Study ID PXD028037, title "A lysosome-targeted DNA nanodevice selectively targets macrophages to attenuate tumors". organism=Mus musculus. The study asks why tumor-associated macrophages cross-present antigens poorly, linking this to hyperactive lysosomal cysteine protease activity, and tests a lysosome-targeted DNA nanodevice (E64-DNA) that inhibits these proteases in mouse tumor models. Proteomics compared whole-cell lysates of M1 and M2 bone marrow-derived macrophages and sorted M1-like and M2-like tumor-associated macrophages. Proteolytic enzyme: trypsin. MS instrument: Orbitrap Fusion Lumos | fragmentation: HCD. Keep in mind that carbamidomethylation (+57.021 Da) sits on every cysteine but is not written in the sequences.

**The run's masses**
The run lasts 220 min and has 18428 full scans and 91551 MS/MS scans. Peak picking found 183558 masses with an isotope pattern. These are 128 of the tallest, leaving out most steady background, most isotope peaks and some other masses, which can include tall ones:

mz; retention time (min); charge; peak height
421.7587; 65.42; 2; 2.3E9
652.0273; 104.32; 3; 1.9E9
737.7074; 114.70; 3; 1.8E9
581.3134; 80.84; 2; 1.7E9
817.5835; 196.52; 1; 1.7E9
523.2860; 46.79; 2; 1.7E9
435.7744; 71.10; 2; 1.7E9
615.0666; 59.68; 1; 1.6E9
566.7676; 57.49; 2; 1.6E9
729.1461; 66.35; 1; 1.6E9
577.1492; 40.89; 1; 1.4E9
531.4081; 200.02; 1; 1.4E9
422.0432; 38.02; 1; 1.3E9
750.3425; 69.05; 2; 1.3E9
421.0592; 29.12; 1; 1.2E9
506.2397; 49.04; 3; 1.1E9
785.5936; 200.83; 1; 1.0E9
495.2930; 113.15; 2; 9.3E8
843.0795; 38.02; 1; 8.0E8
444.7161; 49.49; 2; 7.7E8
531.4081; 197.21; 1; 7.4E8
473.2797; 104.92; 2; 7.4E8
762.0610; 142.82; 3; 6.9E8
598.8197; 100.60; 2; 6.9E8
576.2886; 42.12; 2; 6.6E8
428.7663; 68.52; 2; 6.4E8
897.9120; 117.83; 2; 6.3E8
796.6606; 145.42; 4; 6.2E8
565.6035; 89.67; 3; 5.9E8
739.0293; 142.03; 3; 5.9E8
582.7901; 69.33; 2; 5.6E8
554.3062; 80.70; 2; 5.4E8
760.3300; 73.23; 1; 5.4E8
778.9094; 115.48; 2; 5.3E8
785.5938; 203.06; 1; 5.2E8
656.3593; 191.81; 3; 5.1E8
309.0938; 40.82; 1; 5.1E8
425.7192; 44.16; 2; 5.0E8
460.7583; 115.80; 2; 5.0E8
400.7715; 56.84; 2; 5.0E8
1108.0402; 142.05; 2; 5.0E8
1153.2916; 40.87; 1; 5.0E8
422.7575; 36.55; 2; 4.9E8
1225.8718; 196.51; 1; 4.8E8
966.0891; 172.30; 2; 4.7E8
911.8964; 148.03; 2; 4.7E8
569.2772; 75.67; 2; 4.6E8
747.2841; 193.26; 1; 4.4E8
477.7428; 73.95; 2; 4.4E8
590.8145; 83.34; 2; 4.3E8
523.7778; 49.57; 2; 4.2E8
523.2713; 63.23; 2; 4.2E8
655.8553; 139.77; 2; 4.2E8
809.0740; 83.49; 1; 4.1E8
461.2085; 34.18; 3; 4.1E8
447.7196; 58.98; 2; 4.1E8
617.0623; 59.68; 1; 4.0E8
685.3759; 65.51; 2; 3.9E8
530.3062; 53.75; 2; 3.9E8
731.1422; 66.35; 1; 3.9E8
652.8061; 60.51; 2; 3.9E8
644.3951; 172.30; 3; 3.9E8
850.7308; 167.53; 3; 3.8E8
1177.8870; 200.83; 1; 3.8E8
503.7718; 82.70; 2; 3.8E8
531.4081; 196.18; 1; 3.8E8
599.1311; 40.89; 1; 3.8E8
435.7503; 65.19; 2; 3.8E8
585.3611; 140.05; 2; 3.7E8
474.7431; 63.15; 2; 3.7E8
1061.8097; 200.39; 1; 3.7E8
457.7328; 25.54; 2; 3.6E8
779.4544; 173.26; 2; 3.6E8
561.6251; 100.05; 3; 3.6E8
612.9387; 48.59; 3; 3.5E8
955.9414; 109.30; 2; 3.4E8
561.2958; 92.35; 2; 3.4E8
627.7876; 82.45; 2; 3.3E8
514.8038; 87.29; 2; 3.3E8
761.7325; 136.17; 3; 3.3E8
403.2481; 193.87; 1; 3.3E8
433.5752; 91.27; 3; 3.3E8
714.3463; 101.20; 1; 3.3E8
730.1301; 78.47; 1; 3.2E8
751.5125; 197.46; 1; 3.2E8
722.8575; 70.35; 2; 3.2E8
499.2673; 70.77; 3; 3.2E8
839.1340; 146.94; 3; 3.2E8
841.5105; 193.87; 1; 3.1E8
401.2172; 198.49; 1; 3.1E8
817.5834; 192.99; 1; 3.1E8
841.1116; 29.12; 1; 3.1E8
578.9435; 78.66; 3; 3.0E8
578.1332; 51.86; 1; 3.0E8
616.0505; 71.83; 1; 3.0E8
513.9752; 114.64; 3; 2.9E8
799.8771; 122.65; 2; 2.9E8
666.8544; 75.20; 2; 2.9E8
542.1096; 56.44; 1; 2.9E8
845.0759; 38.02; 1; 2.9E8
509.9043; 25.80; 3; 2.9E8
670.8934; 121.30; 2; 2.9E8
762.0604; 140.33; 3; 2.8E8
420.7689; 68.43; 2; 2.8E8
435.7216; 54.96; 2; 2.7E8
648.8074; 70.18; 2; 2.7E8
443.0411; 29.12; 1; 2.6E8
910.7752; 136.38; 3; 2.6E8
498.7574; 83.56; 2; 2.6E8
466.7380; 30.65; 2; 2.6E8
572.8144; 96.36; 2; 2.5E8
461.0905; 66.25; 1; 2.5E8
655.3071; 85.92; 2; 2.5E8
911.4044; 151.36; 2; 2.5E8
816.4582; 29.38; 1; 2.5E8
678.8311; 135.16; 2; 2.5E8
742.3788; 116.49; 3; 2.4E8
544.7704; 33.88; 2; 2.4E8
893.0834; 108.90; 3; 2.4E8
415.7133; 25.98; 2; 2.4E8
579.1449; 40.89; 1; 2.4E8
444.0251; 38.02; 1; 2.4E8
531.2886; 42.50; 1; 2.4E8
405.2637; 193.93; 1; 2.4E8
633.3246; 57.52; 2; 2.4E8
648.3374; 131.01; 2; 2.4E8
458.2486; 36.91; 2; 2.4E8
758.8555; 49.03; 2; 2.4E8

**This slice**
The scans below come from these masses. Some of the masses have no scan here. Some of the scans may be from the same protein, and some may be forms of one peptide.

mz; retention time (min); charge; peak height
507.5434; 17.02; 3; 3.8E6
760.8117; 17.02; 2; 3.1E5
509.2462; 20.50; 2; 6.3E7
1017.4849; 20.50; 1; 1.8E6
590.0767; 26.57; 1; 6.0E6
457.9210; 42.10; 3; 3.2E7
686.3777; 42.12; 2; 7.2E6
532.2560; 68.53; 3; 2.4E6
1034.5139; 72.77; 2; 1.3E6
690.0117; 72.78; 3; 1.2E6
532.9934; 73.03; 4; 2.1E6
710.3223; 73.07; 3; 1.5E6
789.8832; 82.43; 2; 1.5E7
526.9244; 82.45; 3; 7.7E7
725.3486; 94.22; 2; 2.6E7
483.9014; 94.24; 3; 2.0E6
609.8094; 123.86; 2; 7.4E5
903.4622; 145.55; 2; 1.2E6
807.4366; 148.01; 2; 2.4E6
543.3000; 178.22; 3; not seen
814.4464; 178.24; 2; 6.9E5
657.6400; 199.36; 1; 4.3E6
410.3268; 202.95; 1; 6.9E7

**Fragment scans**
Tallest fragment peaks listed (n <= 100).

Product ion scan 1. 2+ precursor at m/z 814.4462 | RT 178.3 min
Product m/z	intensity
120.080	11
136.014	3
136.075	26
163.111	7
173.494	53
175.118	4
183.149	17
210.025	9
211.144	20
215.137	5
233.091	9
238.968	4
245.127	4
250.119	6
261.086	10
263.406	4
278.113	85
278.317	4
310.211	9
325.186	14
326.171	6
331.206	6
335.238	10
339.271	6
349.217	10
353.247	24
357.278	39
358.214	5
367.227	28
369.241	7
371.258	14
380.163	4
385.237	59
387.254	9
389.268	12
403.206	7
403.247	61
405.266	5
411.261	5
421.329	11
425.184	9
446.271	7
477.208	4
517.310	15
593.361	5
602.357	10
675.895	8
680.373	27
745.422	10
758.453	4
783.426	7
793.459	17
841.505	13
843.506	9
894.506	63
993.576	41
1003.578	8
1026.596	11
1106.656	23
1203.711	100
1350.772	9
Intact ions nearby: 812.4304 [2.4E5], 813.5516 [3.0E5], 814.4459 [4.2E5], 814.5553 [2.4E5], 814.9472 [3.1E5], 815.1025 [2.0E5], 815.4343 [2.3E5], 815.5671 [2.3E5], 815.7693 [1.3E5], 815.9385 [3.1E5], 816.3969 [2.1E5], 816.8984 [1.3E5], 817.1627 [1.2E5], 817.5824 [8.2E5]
Peak identities: 175.118 y1 +R, 446.271 y4 +TLG, 517.310 y5 +A, 680.373 y6 +Y, 793.459 y7 +L, 894.506 y8 +T, 993.576 y9 +V, 1106.656 y10 +L, 1203.711 y11 +P, 602.357 y11++, 1350.772 y12 +F, 675.895 y12++, 278.113 b2 +YN, 425.184 b3 +F, 593.361 y11-H2O++, 261.086 b2-NH3, 250.119 a2, 183.149 internal PL-CO, 211.144 internal PL, 245.127 internal FP, 310.211 internal PLV, 358.214 internal FPL, 411.261 internal PLVT, 120.080 imm F, 136.075 imm Y
Match: YNFPLVTLYATLGR
Reliability: 99%
Source protein: Long-chain-fatty-acid--CoA ligase 4 (Acsl4, Q9QUJ7)

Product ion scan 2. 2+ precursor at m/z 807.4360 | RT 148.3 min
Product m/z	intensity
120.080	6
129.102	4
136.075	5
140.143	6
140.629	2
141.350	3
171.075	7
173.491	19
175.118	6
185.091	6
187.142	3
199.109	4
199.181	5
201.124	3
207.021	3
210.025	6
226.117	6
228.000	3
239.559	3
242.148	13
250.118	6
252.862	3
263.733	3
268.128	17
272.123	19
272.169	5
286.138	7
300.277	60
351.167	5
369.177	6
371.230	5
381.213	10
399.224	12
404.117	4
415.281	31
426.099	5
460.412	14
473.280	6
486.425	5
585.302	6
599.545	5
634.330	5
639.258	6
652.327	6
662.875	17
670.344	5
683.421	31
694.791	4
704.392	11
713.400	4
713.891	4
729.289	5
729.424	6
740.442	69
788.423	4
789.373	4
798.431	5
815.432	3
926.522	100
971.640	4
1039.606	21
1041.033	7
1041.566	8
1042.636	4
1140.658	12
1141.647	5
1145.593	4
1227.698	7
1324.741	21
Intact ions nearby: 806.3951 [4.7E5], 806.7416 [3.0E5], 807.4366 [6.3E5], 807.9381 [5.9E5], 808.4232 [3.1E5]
Peak identities: 175.118 y1 +R, 473.280 y5, 683.421 y7 +PL, 740.442 y8 +G, 926.522 y9 +W, 1039.606 y10 +I, 1140.658 y11 +T, 1227.698 y12 +S, 1324.741 y13 +P, 662.875 y13++, 713.400 y14++ +T, 704.392 y14-H2O++, 171.075 b2-H2O, 272.123 b3-H2O, 369.177 b4-H2O, 670.344 b7-H2O, 798.431 prec-H2O++, 185.091 internal PS, 199.109 internal TP, 242.148 internal GLA, 268.128 internal TPS-H2O, 286.138 internal TPS, 399.224 internal PSTI, 585.302 internal PSTIW
Match: STTPSTIWGPLGGLAR
Reliability: 99%
Source protein: mRNA decay activator protein ZFP36 (Zfp36, P22893)

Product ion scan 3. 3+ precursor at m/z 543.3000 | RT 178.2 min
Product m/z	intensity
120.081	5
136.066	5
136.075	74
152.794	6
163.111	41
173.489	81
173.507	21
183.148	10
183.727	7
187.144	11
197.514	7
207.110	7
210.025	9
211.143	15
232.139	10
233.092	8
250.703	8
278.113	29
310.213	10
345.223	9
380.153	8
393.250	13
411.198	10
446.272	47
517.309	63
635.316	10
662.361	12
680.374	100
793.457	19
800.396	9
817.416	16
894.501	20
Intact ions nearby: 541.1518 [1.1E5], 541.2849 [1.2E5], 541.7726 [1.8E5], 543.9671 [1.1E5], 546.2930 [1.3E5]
The same neutral mass as scan 1, at another charge and at about the same time. Shared peaks include that scan's b2, y4, y5, y6, y7 and y8.
Peak identities: 232.139 y2 +GR, 345.223 y3 +L, 446.272 y4 +T, 517.309 y5 +A, 680.374 y6 +Y, 793.457 y7 +L, 894.501 y8 +T, 278.113 b2 +YN, 635.316 b5 +FPL, 662.361 y6-H2O, 817.416 b7-H2O, 183.148 internal PL-CO, 211.143 internal PL, 310.213 internal PLV, 120.081 imm F, 136.075 imm Y
Match: YNFPLVTLYATLGR
Reliability: 99%
Source protein: Long-chain-fatty-acid--CoA ligase 4 (Acsl4, Q9QUJ7)

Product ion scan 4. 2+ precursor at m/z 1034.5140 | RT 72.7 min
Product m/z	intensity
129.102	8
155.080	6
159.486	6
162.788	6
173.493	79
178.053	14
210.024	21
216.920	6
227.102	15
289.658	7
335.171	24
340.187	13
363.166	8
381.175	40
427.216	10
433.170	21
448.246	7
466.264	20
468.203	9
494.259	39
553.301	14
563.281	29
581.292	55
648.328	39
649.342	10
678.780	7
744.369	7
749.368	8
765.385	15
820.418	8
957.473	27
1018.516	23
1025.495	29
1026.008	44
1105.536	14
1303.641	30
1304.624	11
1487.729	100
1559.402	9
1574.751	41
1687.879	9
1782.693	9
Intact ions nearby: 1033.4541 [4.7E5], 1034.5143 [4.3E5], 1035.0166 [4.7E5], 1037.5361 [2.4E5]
Peak identities: 648.328 y6, 749.368 y7 +T, 820.418 y8 +A, 1018.516 y10 +PT, 1105.536 y11 +S, 1303.641 y13 +PT, 1487.729 y15 +PS, 744.369 y15++, 1574.751 y16 +S, 957.473 y19++ +PEL, 155.080 b2 +PG, 381.175 b4 +PE, 494.259 b5 +L, 581.292 b6 +S, 765.385 b8 +PS, 363.166 b4-H2O, 563.281 b6-H2O, 466.264 a5, 1025.495 prec-H2O++, 1026.008 prec-NH3++, 227.102 internal PE, 340.187 internal PEL, 427.216 internal PELS
Match: PGPELSPSPTSPTATPTTSSR
Reliability: 99%
Source protein: mRNA decay activator protein ZFP36 (Zfp36, P22893)

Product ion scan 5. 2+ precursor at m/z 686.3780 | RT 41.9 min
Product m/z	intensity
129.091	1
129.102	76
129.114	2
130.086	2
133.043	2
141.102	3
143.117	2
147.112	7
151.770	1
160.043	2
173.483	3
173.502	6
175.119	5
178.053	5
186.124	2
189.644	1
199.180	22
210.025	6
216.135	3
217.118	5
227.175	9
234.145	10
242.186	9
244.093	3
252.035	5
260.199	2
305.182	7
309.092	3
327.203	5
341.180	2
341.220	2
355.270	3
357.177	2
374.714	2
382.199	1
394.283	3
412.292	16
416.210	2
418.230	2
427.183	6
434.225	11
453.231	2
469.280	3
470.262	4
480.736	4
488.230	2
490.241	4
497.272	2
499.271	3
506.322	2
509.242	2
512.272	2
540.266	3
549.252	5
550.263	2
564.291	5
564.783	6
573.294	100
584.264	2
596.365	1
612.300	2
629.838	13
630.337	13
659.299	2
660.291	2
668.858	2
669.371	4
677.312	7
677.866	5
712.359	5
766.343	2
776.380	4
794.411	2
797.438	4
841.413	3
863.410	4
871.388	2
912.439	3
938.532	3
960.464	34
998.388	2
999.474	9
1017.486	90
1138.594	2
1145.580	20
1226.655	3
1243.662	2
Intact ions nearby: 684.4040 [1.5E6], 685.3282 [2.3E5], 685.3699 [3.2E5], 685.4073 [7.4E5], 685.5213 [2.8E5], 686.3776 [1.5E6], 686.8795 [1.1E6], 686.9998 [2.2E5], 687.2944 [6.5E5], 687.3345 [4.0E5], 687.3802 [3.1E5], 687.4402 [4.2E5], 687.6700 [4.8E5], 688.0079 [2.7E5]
Peak identities: 147.112 y1 +K, 234.145 y2 +S, 305.182 y3 +A, 434.225 y4 +E, 549.252 y5 +D, 677.312 y6 +Q, 776.380 y7 +V, 863.410 y8 +S, 960.464 y9 +P, 480.736 y9++, 1017.486 y10 +G, 509.242 y10++, 1145.580 y11 +K, 573.294 y11++, 629.838 y12++ +L, 227.175 b2 +LL, 355.270 b3 +K, 412.292 b4 +G, 938.532 b9, 129.102 y1-H2O, 130.086 y1-NH3, 216.135 y2-H2O, 217.118 y2-NH3, 416.210 y4-H2O, 659.299 y6-H2O, 999.474 y10-H2O, 564.291 y11-H2O++, 564.783 y11-NH3++, 394.283 b4-H2O, 199.180 a2, 677.866 prec-NH3++, 186.124 internal KG, 242.186 internal LK, 244.093 internal QD, 341.180 internal GPSV, 630.337 y12++ iso1
Match: LLKGPSVQDEASK
Reliability: 99%
Source protein: Cis-aconitate decarboxylase (Acod1, P54987)

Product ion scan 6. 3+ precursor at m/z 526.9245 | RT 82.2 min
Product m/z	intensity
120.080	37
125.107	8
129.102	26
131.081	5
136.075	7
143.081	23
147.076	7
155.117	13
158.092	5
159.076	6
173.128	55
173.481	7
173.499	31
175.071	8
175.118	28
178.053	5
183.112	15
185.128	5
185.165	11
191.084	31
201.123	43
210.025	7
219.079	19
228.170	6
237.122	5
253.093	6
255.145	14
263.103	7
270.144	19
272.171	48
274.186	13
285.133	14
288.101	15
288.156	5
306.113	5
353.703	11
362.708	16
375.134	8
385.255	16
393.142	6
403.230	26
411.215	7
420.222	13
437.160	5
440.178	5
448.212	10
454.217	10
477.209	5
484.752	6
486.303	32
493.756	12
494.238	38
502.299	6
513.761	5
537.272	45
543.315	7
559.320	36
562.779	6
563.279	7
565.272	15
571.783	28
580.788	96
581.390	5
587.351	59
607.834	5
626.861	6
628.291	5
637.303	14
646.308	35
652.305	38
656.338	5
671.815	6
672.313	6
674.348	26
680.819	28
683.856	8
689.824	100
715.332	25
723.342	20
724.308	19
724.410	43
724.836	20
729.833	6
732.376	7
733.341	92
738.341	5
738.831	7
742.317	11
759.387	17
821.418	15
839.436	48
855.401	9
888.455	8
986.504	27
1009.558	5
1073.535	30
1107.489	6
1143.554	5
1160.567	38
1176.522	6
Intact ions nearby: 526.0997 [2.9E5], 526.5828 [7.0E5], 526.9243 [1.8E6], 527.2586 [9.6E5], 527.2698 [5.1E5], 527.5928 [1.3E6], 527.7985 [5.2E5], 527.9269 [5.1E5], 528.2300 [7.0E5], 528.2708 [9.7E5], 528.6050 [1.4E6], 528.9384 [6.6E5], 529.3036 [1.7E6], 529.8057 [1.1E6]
Peak identities: 175.118 y1 +R, 272.171 y2 +P, 385.255 y3 +L, 486.303 y4 +T, 587.351 y5 +T, 724.410 y6 +H, 362.708 y6++, 839.436 y7 +D, 420.222 y7++, 986.504 y8 +F, 493.756 y8++, 1073.535 y9 +S, 537.272 y9++, 1160.567 y10 +S, 580.788 y10++, 646.308 y11++ +M, 689.824 y12++ +S, 733.341 y13++ +S, 201.123 b2 +LS, 288.156 b3 +S, 158.092 y1-NH3, 255.145 y2-NH3, 353.703 y6-H2O++, 821.418 y7-H2O, 411.215 y7-H2O++, 484.752 y8-H2O++, 571.783 y10-H2O++, 637.303 y11-H2O++, 680.819 y12-H2O++, 183.112 b2-H2O, 270.144 b3-H2O, 173.128 a2, 147.076 internal SS-CO, 175.071 internal SS, 191.084 internal SM-CO, 219.079 internal SM, 253.093 internal DH, 263.103 internal FD, 288.101 internal SSM-H2O, 306.113 internal SSM, 393.142 internal SSMS, 120.080 imm F
Match: LSSMSSFDHTTLPR
Reliability: 99%
Source protein: Cis-aconitate decarboxylase (Acod1, P54987)

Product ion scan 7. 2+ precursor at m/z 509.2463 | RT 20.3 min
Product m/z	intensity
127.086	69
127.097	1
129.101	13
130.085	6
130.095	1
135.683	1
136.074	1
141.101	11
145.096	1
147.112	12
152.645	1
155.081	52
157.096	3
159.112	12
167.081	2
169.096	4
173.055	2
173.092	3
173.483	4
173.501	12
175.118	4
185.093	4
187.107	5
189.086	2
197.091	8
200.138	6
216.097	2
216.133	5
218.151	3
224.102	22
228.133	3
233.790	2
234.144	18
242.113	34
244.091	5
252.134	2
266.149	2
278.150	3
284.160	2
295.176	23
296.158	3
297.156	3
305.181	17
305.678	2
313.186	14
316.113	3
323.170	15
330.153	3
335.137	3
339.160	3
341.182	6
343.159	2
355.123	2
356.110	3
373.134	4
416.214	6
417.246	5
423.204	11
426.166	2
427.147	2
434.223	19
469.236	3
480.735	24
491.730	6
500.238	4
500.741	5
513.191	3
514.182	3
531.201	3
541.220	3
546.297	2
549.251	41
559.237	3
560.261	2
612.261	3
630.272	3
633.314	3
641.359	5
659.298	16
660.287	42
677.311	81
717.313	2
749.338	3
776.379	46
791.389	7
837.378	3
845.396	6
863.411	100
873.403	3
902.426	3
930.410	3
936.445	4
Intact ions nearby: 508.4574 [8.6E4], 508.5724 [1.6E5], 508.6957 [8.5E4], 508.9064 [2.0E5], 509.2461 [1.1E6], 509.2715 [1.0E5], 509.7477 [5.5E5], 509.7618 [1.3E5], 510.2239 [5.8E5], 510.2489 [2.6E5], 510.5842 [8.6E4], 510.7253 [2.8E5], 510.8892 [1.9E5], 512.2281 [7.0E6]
Against scan 5, the neutral mass is about 354.26 Da lighter. Recurring here: scan 5's y2, y3, y4, y5, y6, y7, y8 and y9++.
Peak identities: 147.112 y1 +K, 234.144 y2 +S, 305.181 y3 +A, 434.223 y4 +E, 549.251 y5 +D, 677.311 y6 +Q, 339.160 y6++, 776.379 y7 +V, 863.411 y8 +S, 480.735 y9++ +P, 155.081 b2 +GP, 242.113 b3 +S, 341.182 b4 +V, 469.236 b5 +Q, 129.101 y1-H2O, 130.085 y1-NH3, 216.133 y2-H2O, 416.214 y4-H2O, 659.298 y6-H2O, 660.287 y6-NH3, 330.153 y6-H2O++, 845.396 y8-H2O, 423.204 y8-H2O++, 224.102 b3-H2O, 323.170 b4-H2O, 127.086 a2, 313.186 a4, 500.238 prec-H2O++, 157.096 internal PS-CO, 159.112 internal SV-CO, 167.081 internal PS-H2O, 169.096 internal SV-H2O, 185.093 internal PS, 187.107 internal SV, 200.138 internal VQ-CO, 216.097 internal QD-CO, 228.133 internal VQ, 244.091 internal QD, 266.149 internal PSV-H2O, 284.160 internal PSV, 316.113 internal DEA, 343.159 internal VQD, 355.123 internal QDE-H2O, 373.134 internal QDE, 500.741 prec-H2O++ iso1
Match: GPSVQDEASK
Reliability: 99%
Source protein: Cis-aconitate decarboxylase (Acod1, P54987)

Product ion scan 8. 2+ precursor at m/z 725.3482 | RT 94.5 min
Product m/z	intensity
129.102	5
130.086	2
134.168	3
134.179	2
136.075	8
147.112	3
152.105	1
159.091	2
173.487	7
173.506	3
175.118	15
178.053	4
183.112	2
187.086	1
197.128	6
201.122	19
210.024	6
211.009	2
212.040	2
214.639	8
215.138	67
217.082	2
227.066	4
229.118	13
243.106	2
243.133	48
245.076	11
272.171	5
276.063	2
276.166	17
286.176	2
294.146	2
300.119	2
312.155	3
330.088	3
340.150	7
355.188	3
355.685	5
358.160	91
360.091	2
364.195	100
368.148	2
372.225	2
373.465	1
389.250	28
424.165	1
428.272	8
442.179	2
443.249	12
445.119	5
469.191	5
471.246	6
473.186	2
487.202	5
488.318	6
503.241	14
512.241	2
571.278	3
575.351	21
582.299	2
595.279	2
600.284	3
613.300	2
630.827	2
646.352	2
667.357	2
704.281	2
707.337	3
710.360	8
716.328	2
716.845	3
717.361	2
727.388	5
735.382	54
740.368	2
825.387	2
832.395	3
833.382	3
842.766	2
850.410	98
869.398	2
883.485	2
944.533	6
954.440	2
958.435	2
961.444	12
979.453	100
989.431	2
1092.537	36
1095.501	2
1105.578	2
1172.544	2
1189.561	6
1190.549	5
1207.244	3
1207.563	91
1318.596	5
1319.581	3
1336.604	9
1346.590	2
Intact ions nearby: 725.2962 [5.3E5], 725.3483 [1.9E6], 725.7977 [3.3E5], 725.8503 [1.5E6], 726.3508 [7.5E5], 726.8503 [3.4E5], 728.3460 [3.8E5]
Peak identities: 175.118 y1 +R, 276.166 y2 +T, 389.250 y3 +L, 488.318 y4 +V, 575.351 y5 +S, 735.382 y6 +C, 850.410 y7 +D, 979.453 y8 +E, 1092.537 y9 +L, 1207.563 y10 +D, 1336.604 y11 +E, 243.133 b2 +LE, 358.160 b3 +D, 471.246 b4 +L, 600.284 b5 +E, 372.225 y3-NH3, 717.361 y6-H2O, 832.395 y7-H2O, 833.382 y7-NH3, 961.444 y8-H2O, 1189.561 y10-H2O, 1190.549 y10-NH3, 595.279 y10-H2O++, 1318.596 y11-H2O, 1319.581 y11-NH3, 340.150 b3-H2O, 215.138 a2, 443.249 a4, 201.122 internal DL-CO, 217.082 internal ED-CO, 227.066 internal ED-H2O, 229.118 internal DL, 245.076 internal ED, 276.063 internal DC, 473.186 internal DLED, 487.202 internal EDLE
Match: LEDLEDCSVLTR
Reliability: 99%
Source protein: Cis-aconitate decarboxylase (Acod1, P54987)

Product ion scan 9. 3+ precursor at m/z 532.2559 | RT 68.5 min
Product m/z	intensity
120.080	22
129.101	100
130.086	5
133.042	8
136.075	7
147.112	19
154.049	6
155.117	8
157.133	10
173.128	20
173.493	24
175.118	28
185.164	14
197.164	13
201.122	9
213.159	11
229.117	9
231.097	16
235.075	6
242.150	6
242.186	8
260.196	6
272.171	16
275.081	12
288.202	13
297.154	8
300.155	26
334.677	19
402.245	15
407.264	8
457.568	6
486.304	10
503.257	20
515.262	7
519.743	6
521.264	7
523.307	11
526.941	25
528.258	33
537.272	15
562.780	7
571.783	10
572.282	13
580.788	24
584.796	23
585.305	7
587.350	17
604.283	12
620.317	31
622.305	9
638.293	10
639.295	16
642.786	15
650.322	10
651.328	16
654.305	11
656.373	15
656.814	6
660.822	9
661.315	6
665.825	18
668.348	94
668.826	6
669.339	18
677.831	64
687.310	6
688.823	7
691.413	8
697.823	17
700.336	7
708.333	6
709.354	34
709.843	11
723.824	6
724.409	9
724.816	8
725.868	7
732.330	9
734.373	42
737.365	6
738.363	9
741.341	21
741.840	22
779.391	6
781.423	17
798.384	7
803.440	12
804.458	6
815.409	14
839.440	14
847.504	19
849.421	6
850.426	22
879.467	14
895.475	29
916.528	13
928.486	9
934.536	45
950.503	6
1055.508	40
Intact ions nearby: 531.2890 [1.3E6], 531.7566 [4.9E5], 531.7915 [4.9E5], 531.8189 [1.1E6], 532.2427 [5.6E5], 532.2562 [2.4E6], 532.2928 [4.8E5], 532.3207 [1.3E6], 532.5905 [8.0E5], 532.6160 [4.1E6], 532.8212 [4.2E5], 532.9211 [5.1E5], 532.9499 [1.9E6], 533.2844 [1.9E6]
Compared with scan 6, this peptide measures about 15.99 Da heavier. The peaks in common include scan 6's y1, y2, y4, y5, y6, y7, y9++ and y10++. Shifted by that mass, divided by the ion's charge: scan 6's y11++ to 654.305, y12++ to 697.823, y13++ to 741.341.
Peak identities: 175.118 y1 +R, 272.171 y2 +P, 486.304 y4 +TL, 587.350 y5 +T, 724.409 y6 +H, 839.440 y7 +D, 537.272 y9++ +SF, 580.788 y10++ +S, 654.305 y11++ +M[Oxidation], 697.823 y12++ +S, 741.341 y13++ +S, 201.122 b2 +LS, 571.783 y10-H2O++, 572.282 y10-NH3++, 622.305 y11-CH4SO++, 665.825 y12-CH4SO++, 688.823 y12-H2O++, 732.330 y13-H2O++, 173.128 a2, 120.080 imm F, 741.840 y13++ iso1
Match: LSSM[Oxidation]SSFDHTTLPR
Reliability: 99%
Source protein: Cis-aconitate decarboxylase (Acod1, P54987)
Apparently also in the isolation window: KSGVGNIFIK, charge 2, m/z 531.82; its peaks: 147.112 y1, 260.196 y2, 407.264 y3, 656.373 b7, 691.413 y6, 803.440 b8, 847.504 y8, 916.528 b9, 934.536 y9

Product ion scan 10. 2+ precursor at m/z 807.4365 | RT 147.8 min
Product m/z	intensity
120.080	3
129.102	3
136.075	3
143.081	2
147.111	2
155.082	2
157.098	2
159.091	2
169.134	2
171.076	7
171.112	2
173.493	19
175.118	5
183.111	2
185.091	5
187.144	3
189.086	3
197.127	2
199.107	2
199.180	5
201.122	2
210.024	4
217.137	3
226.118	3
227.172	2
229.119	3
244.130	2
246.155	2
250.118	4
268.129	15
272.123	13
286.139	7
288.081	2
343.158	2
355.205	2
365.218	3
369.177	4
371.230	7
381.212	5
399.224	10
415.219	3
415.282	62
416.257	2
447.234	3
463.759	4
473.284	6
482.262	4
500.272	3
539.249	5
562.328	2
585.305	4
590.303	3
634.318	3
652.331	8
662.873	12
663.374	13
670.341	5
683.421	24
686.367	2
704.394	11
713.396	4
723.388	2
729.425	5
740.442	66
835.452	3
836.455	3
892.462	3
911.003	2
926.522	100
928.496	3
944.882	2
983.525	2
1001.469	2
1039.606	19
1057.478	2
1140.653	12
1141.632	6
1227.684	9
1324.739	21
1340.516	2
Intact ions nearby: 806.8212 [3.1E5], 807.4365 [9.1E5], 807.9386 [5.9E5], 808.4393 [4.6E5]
Same precursor as scan 2. Shared peaks include that scan's y8, y9, y10, y11, y12, y13, y13++ and y14++.
Peak identities: 175.118 y1 +R, 246.155 y2 +A, 473.284 y5 +GGL, 683.421 y7 +PL, 740.442 y8 +G, 926.522 y9 +W, 463.759 y9++, 1039.606 y10 +I, 1140.653 y11 +T, 1227.684 y12 +S, 1324.739 y13 +P, 662.873 y13++, 713.396 y14++ +T, 189.086 b2 +ST, 704.394 y14-H2O++, 171.076 b2-H2O, 272.123 b3-H2O, 369.177 b4-H2O, 670.341 b7-H2O, 155.082 internal GP, 157.098 internal PS-CO, 171.112 internal LG, 185.091 internal PS, 199.107 internal TP, 268.129 internal TPS-H2O, 286.139 internal TPS, 399.224 internal PSTI, 585.305 internal PSTIW, 159.091 imm W, 663.374 y13++ iso1
Match: STTPSTIWGPLGGLAR
Reliability: 99%
Source protein: mRNA decay activator protein ZFP36 (Zfp36, P22893)

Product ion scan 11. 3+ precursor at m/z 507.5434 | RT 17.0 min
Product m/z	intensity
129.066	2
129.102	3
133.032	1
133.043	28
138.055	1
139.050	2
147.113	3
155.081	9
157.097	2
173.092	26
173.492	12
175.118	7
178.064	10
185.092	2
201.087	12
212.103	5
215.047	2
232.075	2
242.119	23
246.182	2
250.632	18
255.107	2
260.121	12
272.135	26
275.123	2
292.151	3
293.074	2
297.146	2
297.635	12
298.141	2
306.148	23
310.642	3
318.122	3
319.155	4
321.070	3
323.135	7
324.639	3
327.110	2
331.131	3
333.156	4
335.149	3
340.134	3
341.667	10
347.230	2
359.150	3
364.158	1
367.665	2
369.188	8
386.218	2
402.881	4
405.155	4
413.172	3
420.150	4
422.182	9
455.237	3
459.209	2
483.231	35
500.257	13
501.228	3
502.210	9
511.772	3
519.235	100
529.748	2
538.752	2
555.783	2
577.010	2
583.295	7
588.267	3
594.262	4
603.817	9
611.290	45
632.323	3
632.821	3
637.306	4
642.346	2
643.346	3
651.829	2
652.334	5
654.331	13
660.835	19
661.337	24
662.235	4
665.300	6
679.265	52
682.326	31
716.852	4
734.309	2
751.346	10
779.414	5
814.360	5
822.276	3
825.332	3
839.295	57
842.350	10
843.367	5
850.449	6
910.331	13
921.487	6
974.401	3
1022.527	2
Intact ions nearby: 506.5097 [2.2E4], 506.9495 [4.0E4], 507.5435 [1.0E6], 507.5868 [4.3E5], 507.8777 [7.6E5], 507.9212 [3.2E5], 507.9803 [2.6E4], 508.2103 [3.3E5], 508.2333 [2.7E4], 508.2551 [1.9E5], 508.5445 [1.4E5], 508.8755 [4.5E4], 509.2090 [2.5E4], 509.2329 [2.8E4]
Peak identities: 175.118 y1 +R, 335.149 y2 +C, 422.182 y3 +S, 519.235 y4 +P, 260.121 y4++, 679.265 y5 +C, 340.134 y5++, 839.295 y6 +C, 420.150 y6++, 910.331 y7 +A, 272.135 b2 +RD, 369.188 b3 +P, 483.231 b4 +N, 242.119 b4++, 611.290 b5 +Q, 306.148 b5++, 682.326 b6 +A, 341.667 b6++, 842.350 b7 +C, 318.122 y2-NH3, 405.155 y3-NH3, 501.228 y4-H2O, 502.210 y4-NH3, 662.235 y5-NH3, 331.131 y5-H2O++, 822.276 y6-NH3, 255.107 b2-NH3, 594.262 b5-NH3, 297.146 b5-H2O++, 297.635 b5-NH3++, 665.300 b6-NH3, 333.156 b6-NH3++, 825.332 b7-NH3, 413.172 b7-NH3++, 455.237 a4, 583.295 a5, 654.331 a6, 814.360 a7, 157.097 internal PS-CO, 185.092 internal PS, 212.103 internal PN, 232.075 internal AC, 293.074 internal CC-CO, 321.070 internal CC, 133.043 imm C(cam)
Match: RDPNQACCPSCR
Reliability: 99%
Source protein: mRNA decay activator protein ZFP36 (Zfp36, P22893)
Apparently also in the isolation window: AEGGPSTAAHSAHTVK, charge 3, m/z 507.59; its peaks: 147.113 y1, 201.087 b2, 246.182 y2, 347.230 y3, 779.414 y7, 850.449 y8, 921.487 y9

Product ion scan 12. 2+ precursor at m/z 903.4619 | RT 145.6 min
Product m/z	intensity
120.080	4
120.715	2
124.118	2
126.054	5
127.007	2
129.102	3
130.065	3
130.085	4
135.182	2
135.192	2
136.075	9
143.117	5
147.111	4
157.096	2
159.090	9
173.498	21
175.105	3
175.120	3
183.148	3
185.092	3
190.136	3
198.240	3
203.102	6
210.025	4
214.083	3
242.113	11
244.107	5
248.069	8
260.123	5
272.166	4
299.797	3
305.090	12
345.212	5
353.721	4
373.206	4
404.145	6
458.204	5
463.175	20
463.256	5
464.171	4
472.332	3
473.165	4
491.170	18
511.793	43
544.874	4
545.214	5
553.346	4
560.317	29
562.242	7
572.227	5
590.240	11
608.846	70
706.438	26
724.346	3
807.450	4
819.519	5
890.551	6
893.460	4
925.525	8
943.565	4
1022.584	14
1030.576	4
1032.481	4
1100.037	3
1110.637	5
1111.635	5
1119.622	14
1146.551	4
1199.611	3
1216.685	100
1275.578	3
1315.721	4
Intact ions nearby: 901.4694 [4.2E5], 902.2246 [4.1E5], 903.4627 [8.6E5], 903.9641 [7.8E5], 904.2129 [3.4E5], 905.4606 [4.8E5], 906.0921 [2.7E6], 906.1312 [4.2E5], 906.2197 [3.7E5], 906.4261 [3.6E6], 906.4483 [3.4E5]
Peak identities: 175.120 y1 +R, 272.166 y2 +P, 553.346 y5 +PLA, 925.525 y9, 1022.584 y10 +P, 511.793 y10++, 1119.622 y11 +P, 560.317 y11++, 1216.685 y12 +P, 608.846 y12++, 248.069 b2 +SC, 305.090 b3 +G, 491.170 b4 +W, 590.240 b5 +V, 473.165 b4-H2O, 572.227 b5-H2O, 463.175 a4, 562.242 a5, 244.107 internal GW, 120.080 imm F, 159.090 imm W
Match: SCGWVPPPPGFAPLAPR
Reliability: 99%
Source protein: mRNA decay activator protein ZFP36 (Zfp36, P22893)

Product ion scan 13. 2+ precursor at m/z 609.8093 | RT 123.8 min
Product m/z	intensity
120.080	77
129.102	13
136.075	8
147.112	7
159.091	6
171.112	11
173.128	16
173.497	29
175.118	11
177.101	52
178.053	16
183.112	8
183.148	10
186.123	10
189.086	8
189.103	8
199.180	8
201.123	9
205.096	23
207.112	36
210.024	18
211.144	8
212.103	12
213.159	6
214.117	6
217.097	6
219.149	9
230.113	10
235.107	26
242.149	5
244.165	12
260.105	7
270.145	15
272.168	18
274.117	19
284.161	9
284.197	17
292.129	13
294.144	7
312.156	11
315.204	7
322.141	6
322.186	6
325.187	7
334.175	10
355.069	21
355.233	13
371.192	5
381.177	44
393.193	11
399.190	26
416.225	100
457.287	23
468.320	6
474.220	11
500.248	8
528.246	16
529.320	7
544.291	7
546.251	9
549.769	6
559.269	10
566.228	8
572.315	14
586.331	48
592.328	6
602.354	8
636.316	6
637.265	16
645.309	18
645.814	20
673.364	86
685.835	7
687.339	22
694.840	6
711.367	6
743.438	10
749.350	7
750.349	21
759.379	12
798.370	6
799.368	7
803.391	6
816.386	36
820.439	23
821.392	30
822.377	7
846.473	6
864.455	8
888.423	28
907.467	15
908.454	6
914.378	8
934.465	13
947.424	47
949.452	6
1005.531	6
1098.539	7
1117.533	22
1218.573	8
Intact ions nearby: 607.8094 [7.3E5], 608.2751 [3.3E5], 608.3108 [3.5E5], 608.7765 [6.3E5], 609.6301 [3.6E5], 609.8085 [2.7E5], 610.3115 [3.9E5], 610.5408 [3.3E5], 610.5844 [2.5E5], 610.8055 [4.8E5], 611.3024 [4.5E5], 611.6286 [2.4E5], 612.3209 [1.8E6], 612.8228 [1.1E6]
Peak identities: 175.118 y1 +R, 416.225 y4 +PSG, 586.331 y6 +GL, 673.364 y7 +S, 820.439 y8 +F, 907.467 y9 +S, 312.156 b3 +[Gln->pyro-Glu]-QSI, 399.190 b4 +S, 546.251 b5 +F, 803.391 b8 +SGL, 294.144 b3-H2O, 381.177 b4-H2O, 528.246 b5-H2O, 284.161 a3, 371.192 a4, 274.117 internal FSG-H2O, 292.129 internal FSG, 322.141 internal SFS, 120.080 imm F
Match: [Gln->pyro-Glu]-QSISFSGLPSGR
Reliability: 99%
Source protein: mRNA decay activator protein ZFP36 (Zfp36, P22893)

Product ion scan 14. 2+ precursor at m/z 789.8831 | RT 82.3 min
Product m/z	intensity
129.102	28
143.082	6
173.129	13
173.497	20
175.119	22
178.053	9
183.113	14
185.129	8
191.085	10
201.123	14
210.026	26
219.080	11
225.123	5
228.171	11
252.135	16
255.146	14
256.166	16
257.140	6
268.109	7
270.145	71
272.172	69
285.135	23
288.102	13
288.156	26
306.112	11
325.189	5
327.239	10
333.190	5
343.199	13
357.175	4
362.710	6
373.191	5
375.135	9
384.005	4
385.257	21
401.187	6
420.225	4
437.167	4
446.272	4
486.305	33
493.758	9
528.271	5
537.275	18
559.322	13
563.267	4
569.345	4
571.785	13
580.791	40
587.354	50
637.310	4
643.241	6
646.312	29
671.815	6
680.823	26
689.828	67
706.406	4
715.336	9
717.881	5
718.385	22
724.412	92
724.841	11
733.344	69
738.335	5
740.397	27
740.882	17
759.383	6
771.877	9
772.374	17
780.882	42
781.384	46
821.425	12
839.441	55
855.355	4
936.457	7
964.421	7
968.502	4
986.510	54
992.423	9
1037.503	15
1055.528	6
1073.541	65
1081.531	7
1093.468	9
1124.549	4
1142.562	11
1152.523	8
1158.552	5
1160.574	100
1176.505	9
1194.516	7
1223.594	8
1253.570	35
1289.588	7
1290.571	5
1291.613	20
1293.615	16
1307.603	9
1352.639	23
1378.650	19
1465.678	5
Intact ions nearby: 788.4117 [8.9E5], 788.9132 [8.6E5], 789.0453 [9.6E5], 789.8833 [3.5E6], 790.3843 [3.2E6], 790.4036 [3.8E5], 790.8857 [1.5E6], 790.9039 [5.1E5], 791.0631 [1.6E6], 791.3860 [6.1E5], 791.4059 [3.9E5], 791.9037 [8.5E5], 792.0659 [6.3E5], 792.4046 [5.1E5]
Same neutral mass as scan 6, in a different charge state and at about the same time. The peaks in common include that scan's y8++, y9, y9++, y10, y10++, y11++, y12++ and y13++.
Peak identities: 175.119 y1 +R, 272.172 y2 +P, 385.257 y3 +L, 486.305 y4 +T, 587.354 y5 +T, 724.412 y6 +H, 839.441 y7 +D, 420.225 y7++, 986.510 y8 +F, 493.758 y8++, 1073.541 y9 +S, 537.275 y9++, 1160.574 y10 +S, 580.791 y10++, 1291.613 y11 +M, 646.312 y11++, 1378.650 y12 +S, 689.828 y12++, 1465.678 y13 +S, 733.344 y13++, 201.123 b2 +LS, 288.156 b3 +S, 855.355 b8, 992.423 b9 +H, 1093.468 b10 +T, 1194.516 b11 +T, 1307.603 b12 +L, 255.146 y2-NH3, 569.345 y5-H2O, 706.406 y6-H2O, 821.425 y7-H2O, 968.502 y8-H2O, 1055.528 y9-H2O, 528.271 y9-H2O++, 1142.562 y10-H2O, 571.785 y10-H2O++, 637.310 y11-H2O++, 680.823 y12-H2O++, 183.113 b2-H2O, 270.145 b3-H2O, 401.187 b4-H2O, 1176.505 b11-H2O, 1289.588 b12-H2O, 173.129 a2, 964.421 a9, 780.882 prec-H2O++, 191.085 internal SM-CO, 219.080 internal SM, 288.102 internal SSM-H2O, 306.112 internal SSM, 437.167 internal SSFD, 781.384 prec-H2O++ iso1
Match: LSSMSSFDHTTLPR
Reliability: 99%
Source protein: Cis-aconitate decarboxylase (Acod1, P54987)

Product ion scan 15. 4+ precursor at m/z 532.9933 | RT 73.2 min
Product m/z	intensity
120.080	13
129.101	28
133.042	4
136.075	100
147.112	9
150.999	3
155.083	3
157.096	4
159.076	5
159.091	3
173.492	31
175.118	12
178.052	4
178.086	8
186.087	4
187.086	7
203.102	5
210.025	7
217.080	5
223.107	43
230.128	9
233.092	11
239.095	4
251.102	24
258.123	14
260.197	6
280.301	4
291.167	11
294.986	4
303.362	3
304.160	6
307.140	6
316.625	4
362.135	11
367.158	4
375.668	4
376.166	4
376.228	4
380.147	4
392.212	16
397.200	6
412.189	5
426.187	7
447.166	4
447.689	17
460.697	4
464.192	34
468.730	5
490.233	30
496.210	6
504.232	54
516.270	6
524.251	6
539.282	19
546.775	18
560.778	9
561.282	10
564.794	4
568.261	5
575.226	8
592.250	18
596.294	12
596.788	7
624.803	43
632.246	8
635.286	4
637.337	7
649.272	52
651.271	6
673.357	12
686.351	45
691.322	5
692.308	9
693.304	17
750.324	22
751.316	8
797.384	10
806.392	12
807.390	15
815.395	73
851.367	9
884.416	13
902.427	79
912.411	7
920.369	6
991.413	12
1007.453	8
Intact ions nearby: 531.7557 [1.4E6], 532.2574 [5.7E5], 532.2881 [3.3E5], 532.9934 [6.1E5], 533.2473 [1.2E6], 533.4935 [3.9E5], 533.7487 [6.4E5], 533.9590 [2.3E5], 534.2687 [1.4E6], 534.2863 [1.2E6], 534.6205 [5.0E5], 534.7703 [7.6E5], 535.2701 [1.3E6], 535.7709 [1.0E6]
Peak identities: 175.118 y1 +R, 304.160 y2 +E, 464.192 y3 +C, 592.250 y4 +Q, 649.272 y5 +G, 750.324 y6 +T, 375.668 y6++, 691.322 y18+++, 157.096 b2 +GV, 693.304 b6, 447.689 b8++ +SN, 1007.453 b9 +L, 504.232 b9++, 560.778 b10++ +I, 596.294 b11++ +A, 624.803 b12++ +G, 447.166 y3-NH3, 575.226 y4-NH3, 632.246 y5-NH3, 316.625 y5-NH3++, 367.158 y6-NH3++, 920.369 y8-H2O, 460.697 y8-H2O++, 991.413 y9-H2O, 496.210 y9-H2O++, 912.411 y16-H2O++, 129.101 a2, 133.042 imm C(cam), 561.282 b10++ iso1
Match: GVMMHHSNLIAGMTGQCER
Reliability: 99%
Source protein: Long-chain-fatty-acid--CoA ligase 4 (Acsl4, Q9QUJ7)

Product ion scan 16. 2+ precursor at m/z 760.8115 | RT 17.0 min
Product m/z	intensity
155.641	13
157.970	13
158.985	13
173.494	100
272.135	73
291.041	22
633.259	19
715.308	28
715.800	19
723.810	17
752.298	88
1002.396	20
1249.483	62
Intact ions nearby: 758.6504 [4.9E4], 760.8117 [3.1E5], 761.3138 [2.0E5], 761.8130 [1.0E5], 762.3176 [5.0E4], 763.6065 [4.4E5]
Peak identities: 1249.483 y10, 272.135 b2 +RD, 1002.396 b8, 752.298 prec-NH3++
Match: RDPNQACCPSCR
Reliability: 60%
Source protein: mRNA decay activator protein ZFP36 (Zfp36, P22893), if the peptide is right

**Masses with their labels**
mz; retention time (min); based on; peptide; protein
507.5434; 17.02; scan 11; RDPNQACCPSCR; Zfp36
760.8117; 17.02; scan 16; RDPNQACCPSCR (uncertain); Zfp36, if the peptide is right
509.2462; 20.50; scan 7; GPSVQDEASK; Acod1
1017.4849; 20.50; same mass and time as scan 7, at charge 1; GPSVQDEASK; Acod1
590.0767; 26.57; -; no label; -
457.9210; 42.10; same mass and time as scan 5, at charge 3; LLKGPSVQDEASK; Acod1
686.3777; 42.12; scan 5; LLKGPSVQDEASK; Acod1
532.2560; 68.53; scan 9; LSSM[Oxidation]SSFDHTTLPR; Acod1
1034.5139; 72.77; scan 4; PGPELSPSPTSPTATPTTSSR; Zfp36
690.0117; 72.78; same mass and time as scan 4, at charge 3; PGPELSPSPTSPTATPTTSSR; Zfp36
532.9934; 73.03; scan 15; GVMMHHSNLIAGMTGQCER; Acsl4
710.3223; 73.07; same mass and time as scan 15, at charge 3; GVMMHHSNLIAGMTGQCER; Acsl4
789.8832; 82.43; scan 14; LSSMSSFDHTTLPR; Acod1
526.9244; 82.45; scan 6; LSSMSSFDHTTLPR; Acod1
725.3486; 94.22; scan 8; LEDLEDCSVLTR; Acod1
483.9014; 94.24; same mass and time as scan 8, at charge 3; LEDLEDCSVLTR; Acod1
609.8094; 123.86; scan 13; [Gln->pyro-Glu]-QSISFSGLPSGR; Zfp36
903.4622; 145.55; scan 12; SCGWVPPPPGFAPLAPR; Zfp36
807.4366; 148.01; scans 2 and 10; STTPSTIWGPLGGLAR; Zfp36
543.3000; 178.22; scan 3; YNFPLVTLYATLGR; Acsl4
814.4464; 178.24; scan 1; YNFPLVTLYATLGR; Acsl4
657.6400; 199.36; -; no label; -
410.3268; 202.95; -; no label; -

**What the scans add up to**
- Scans 1, 3 and 15: 2 peptides of Long-chain-fatty-acid--CoA ligase 4 (Acsl4, Q9QUJ7). These scans cover residues 173-186 and 287-305 of its 711 residues.
- Scans 2, 4, 10, 11, 12 and 13: 5 peptides of mRNA decay activator protein ZFP36 (Zfp36, P22893). These scans cover residues 58-95, 175-186, 235-246 and 248-263 of its 319 residues. Scan 16 may belong here too.
- Scans 5, 6, 7, 8, 9 and 14: 4 peptides of Cis-aconitate decarboxylase (Acod1, P54987). These scans cover residues 446-484 of its 488 residues.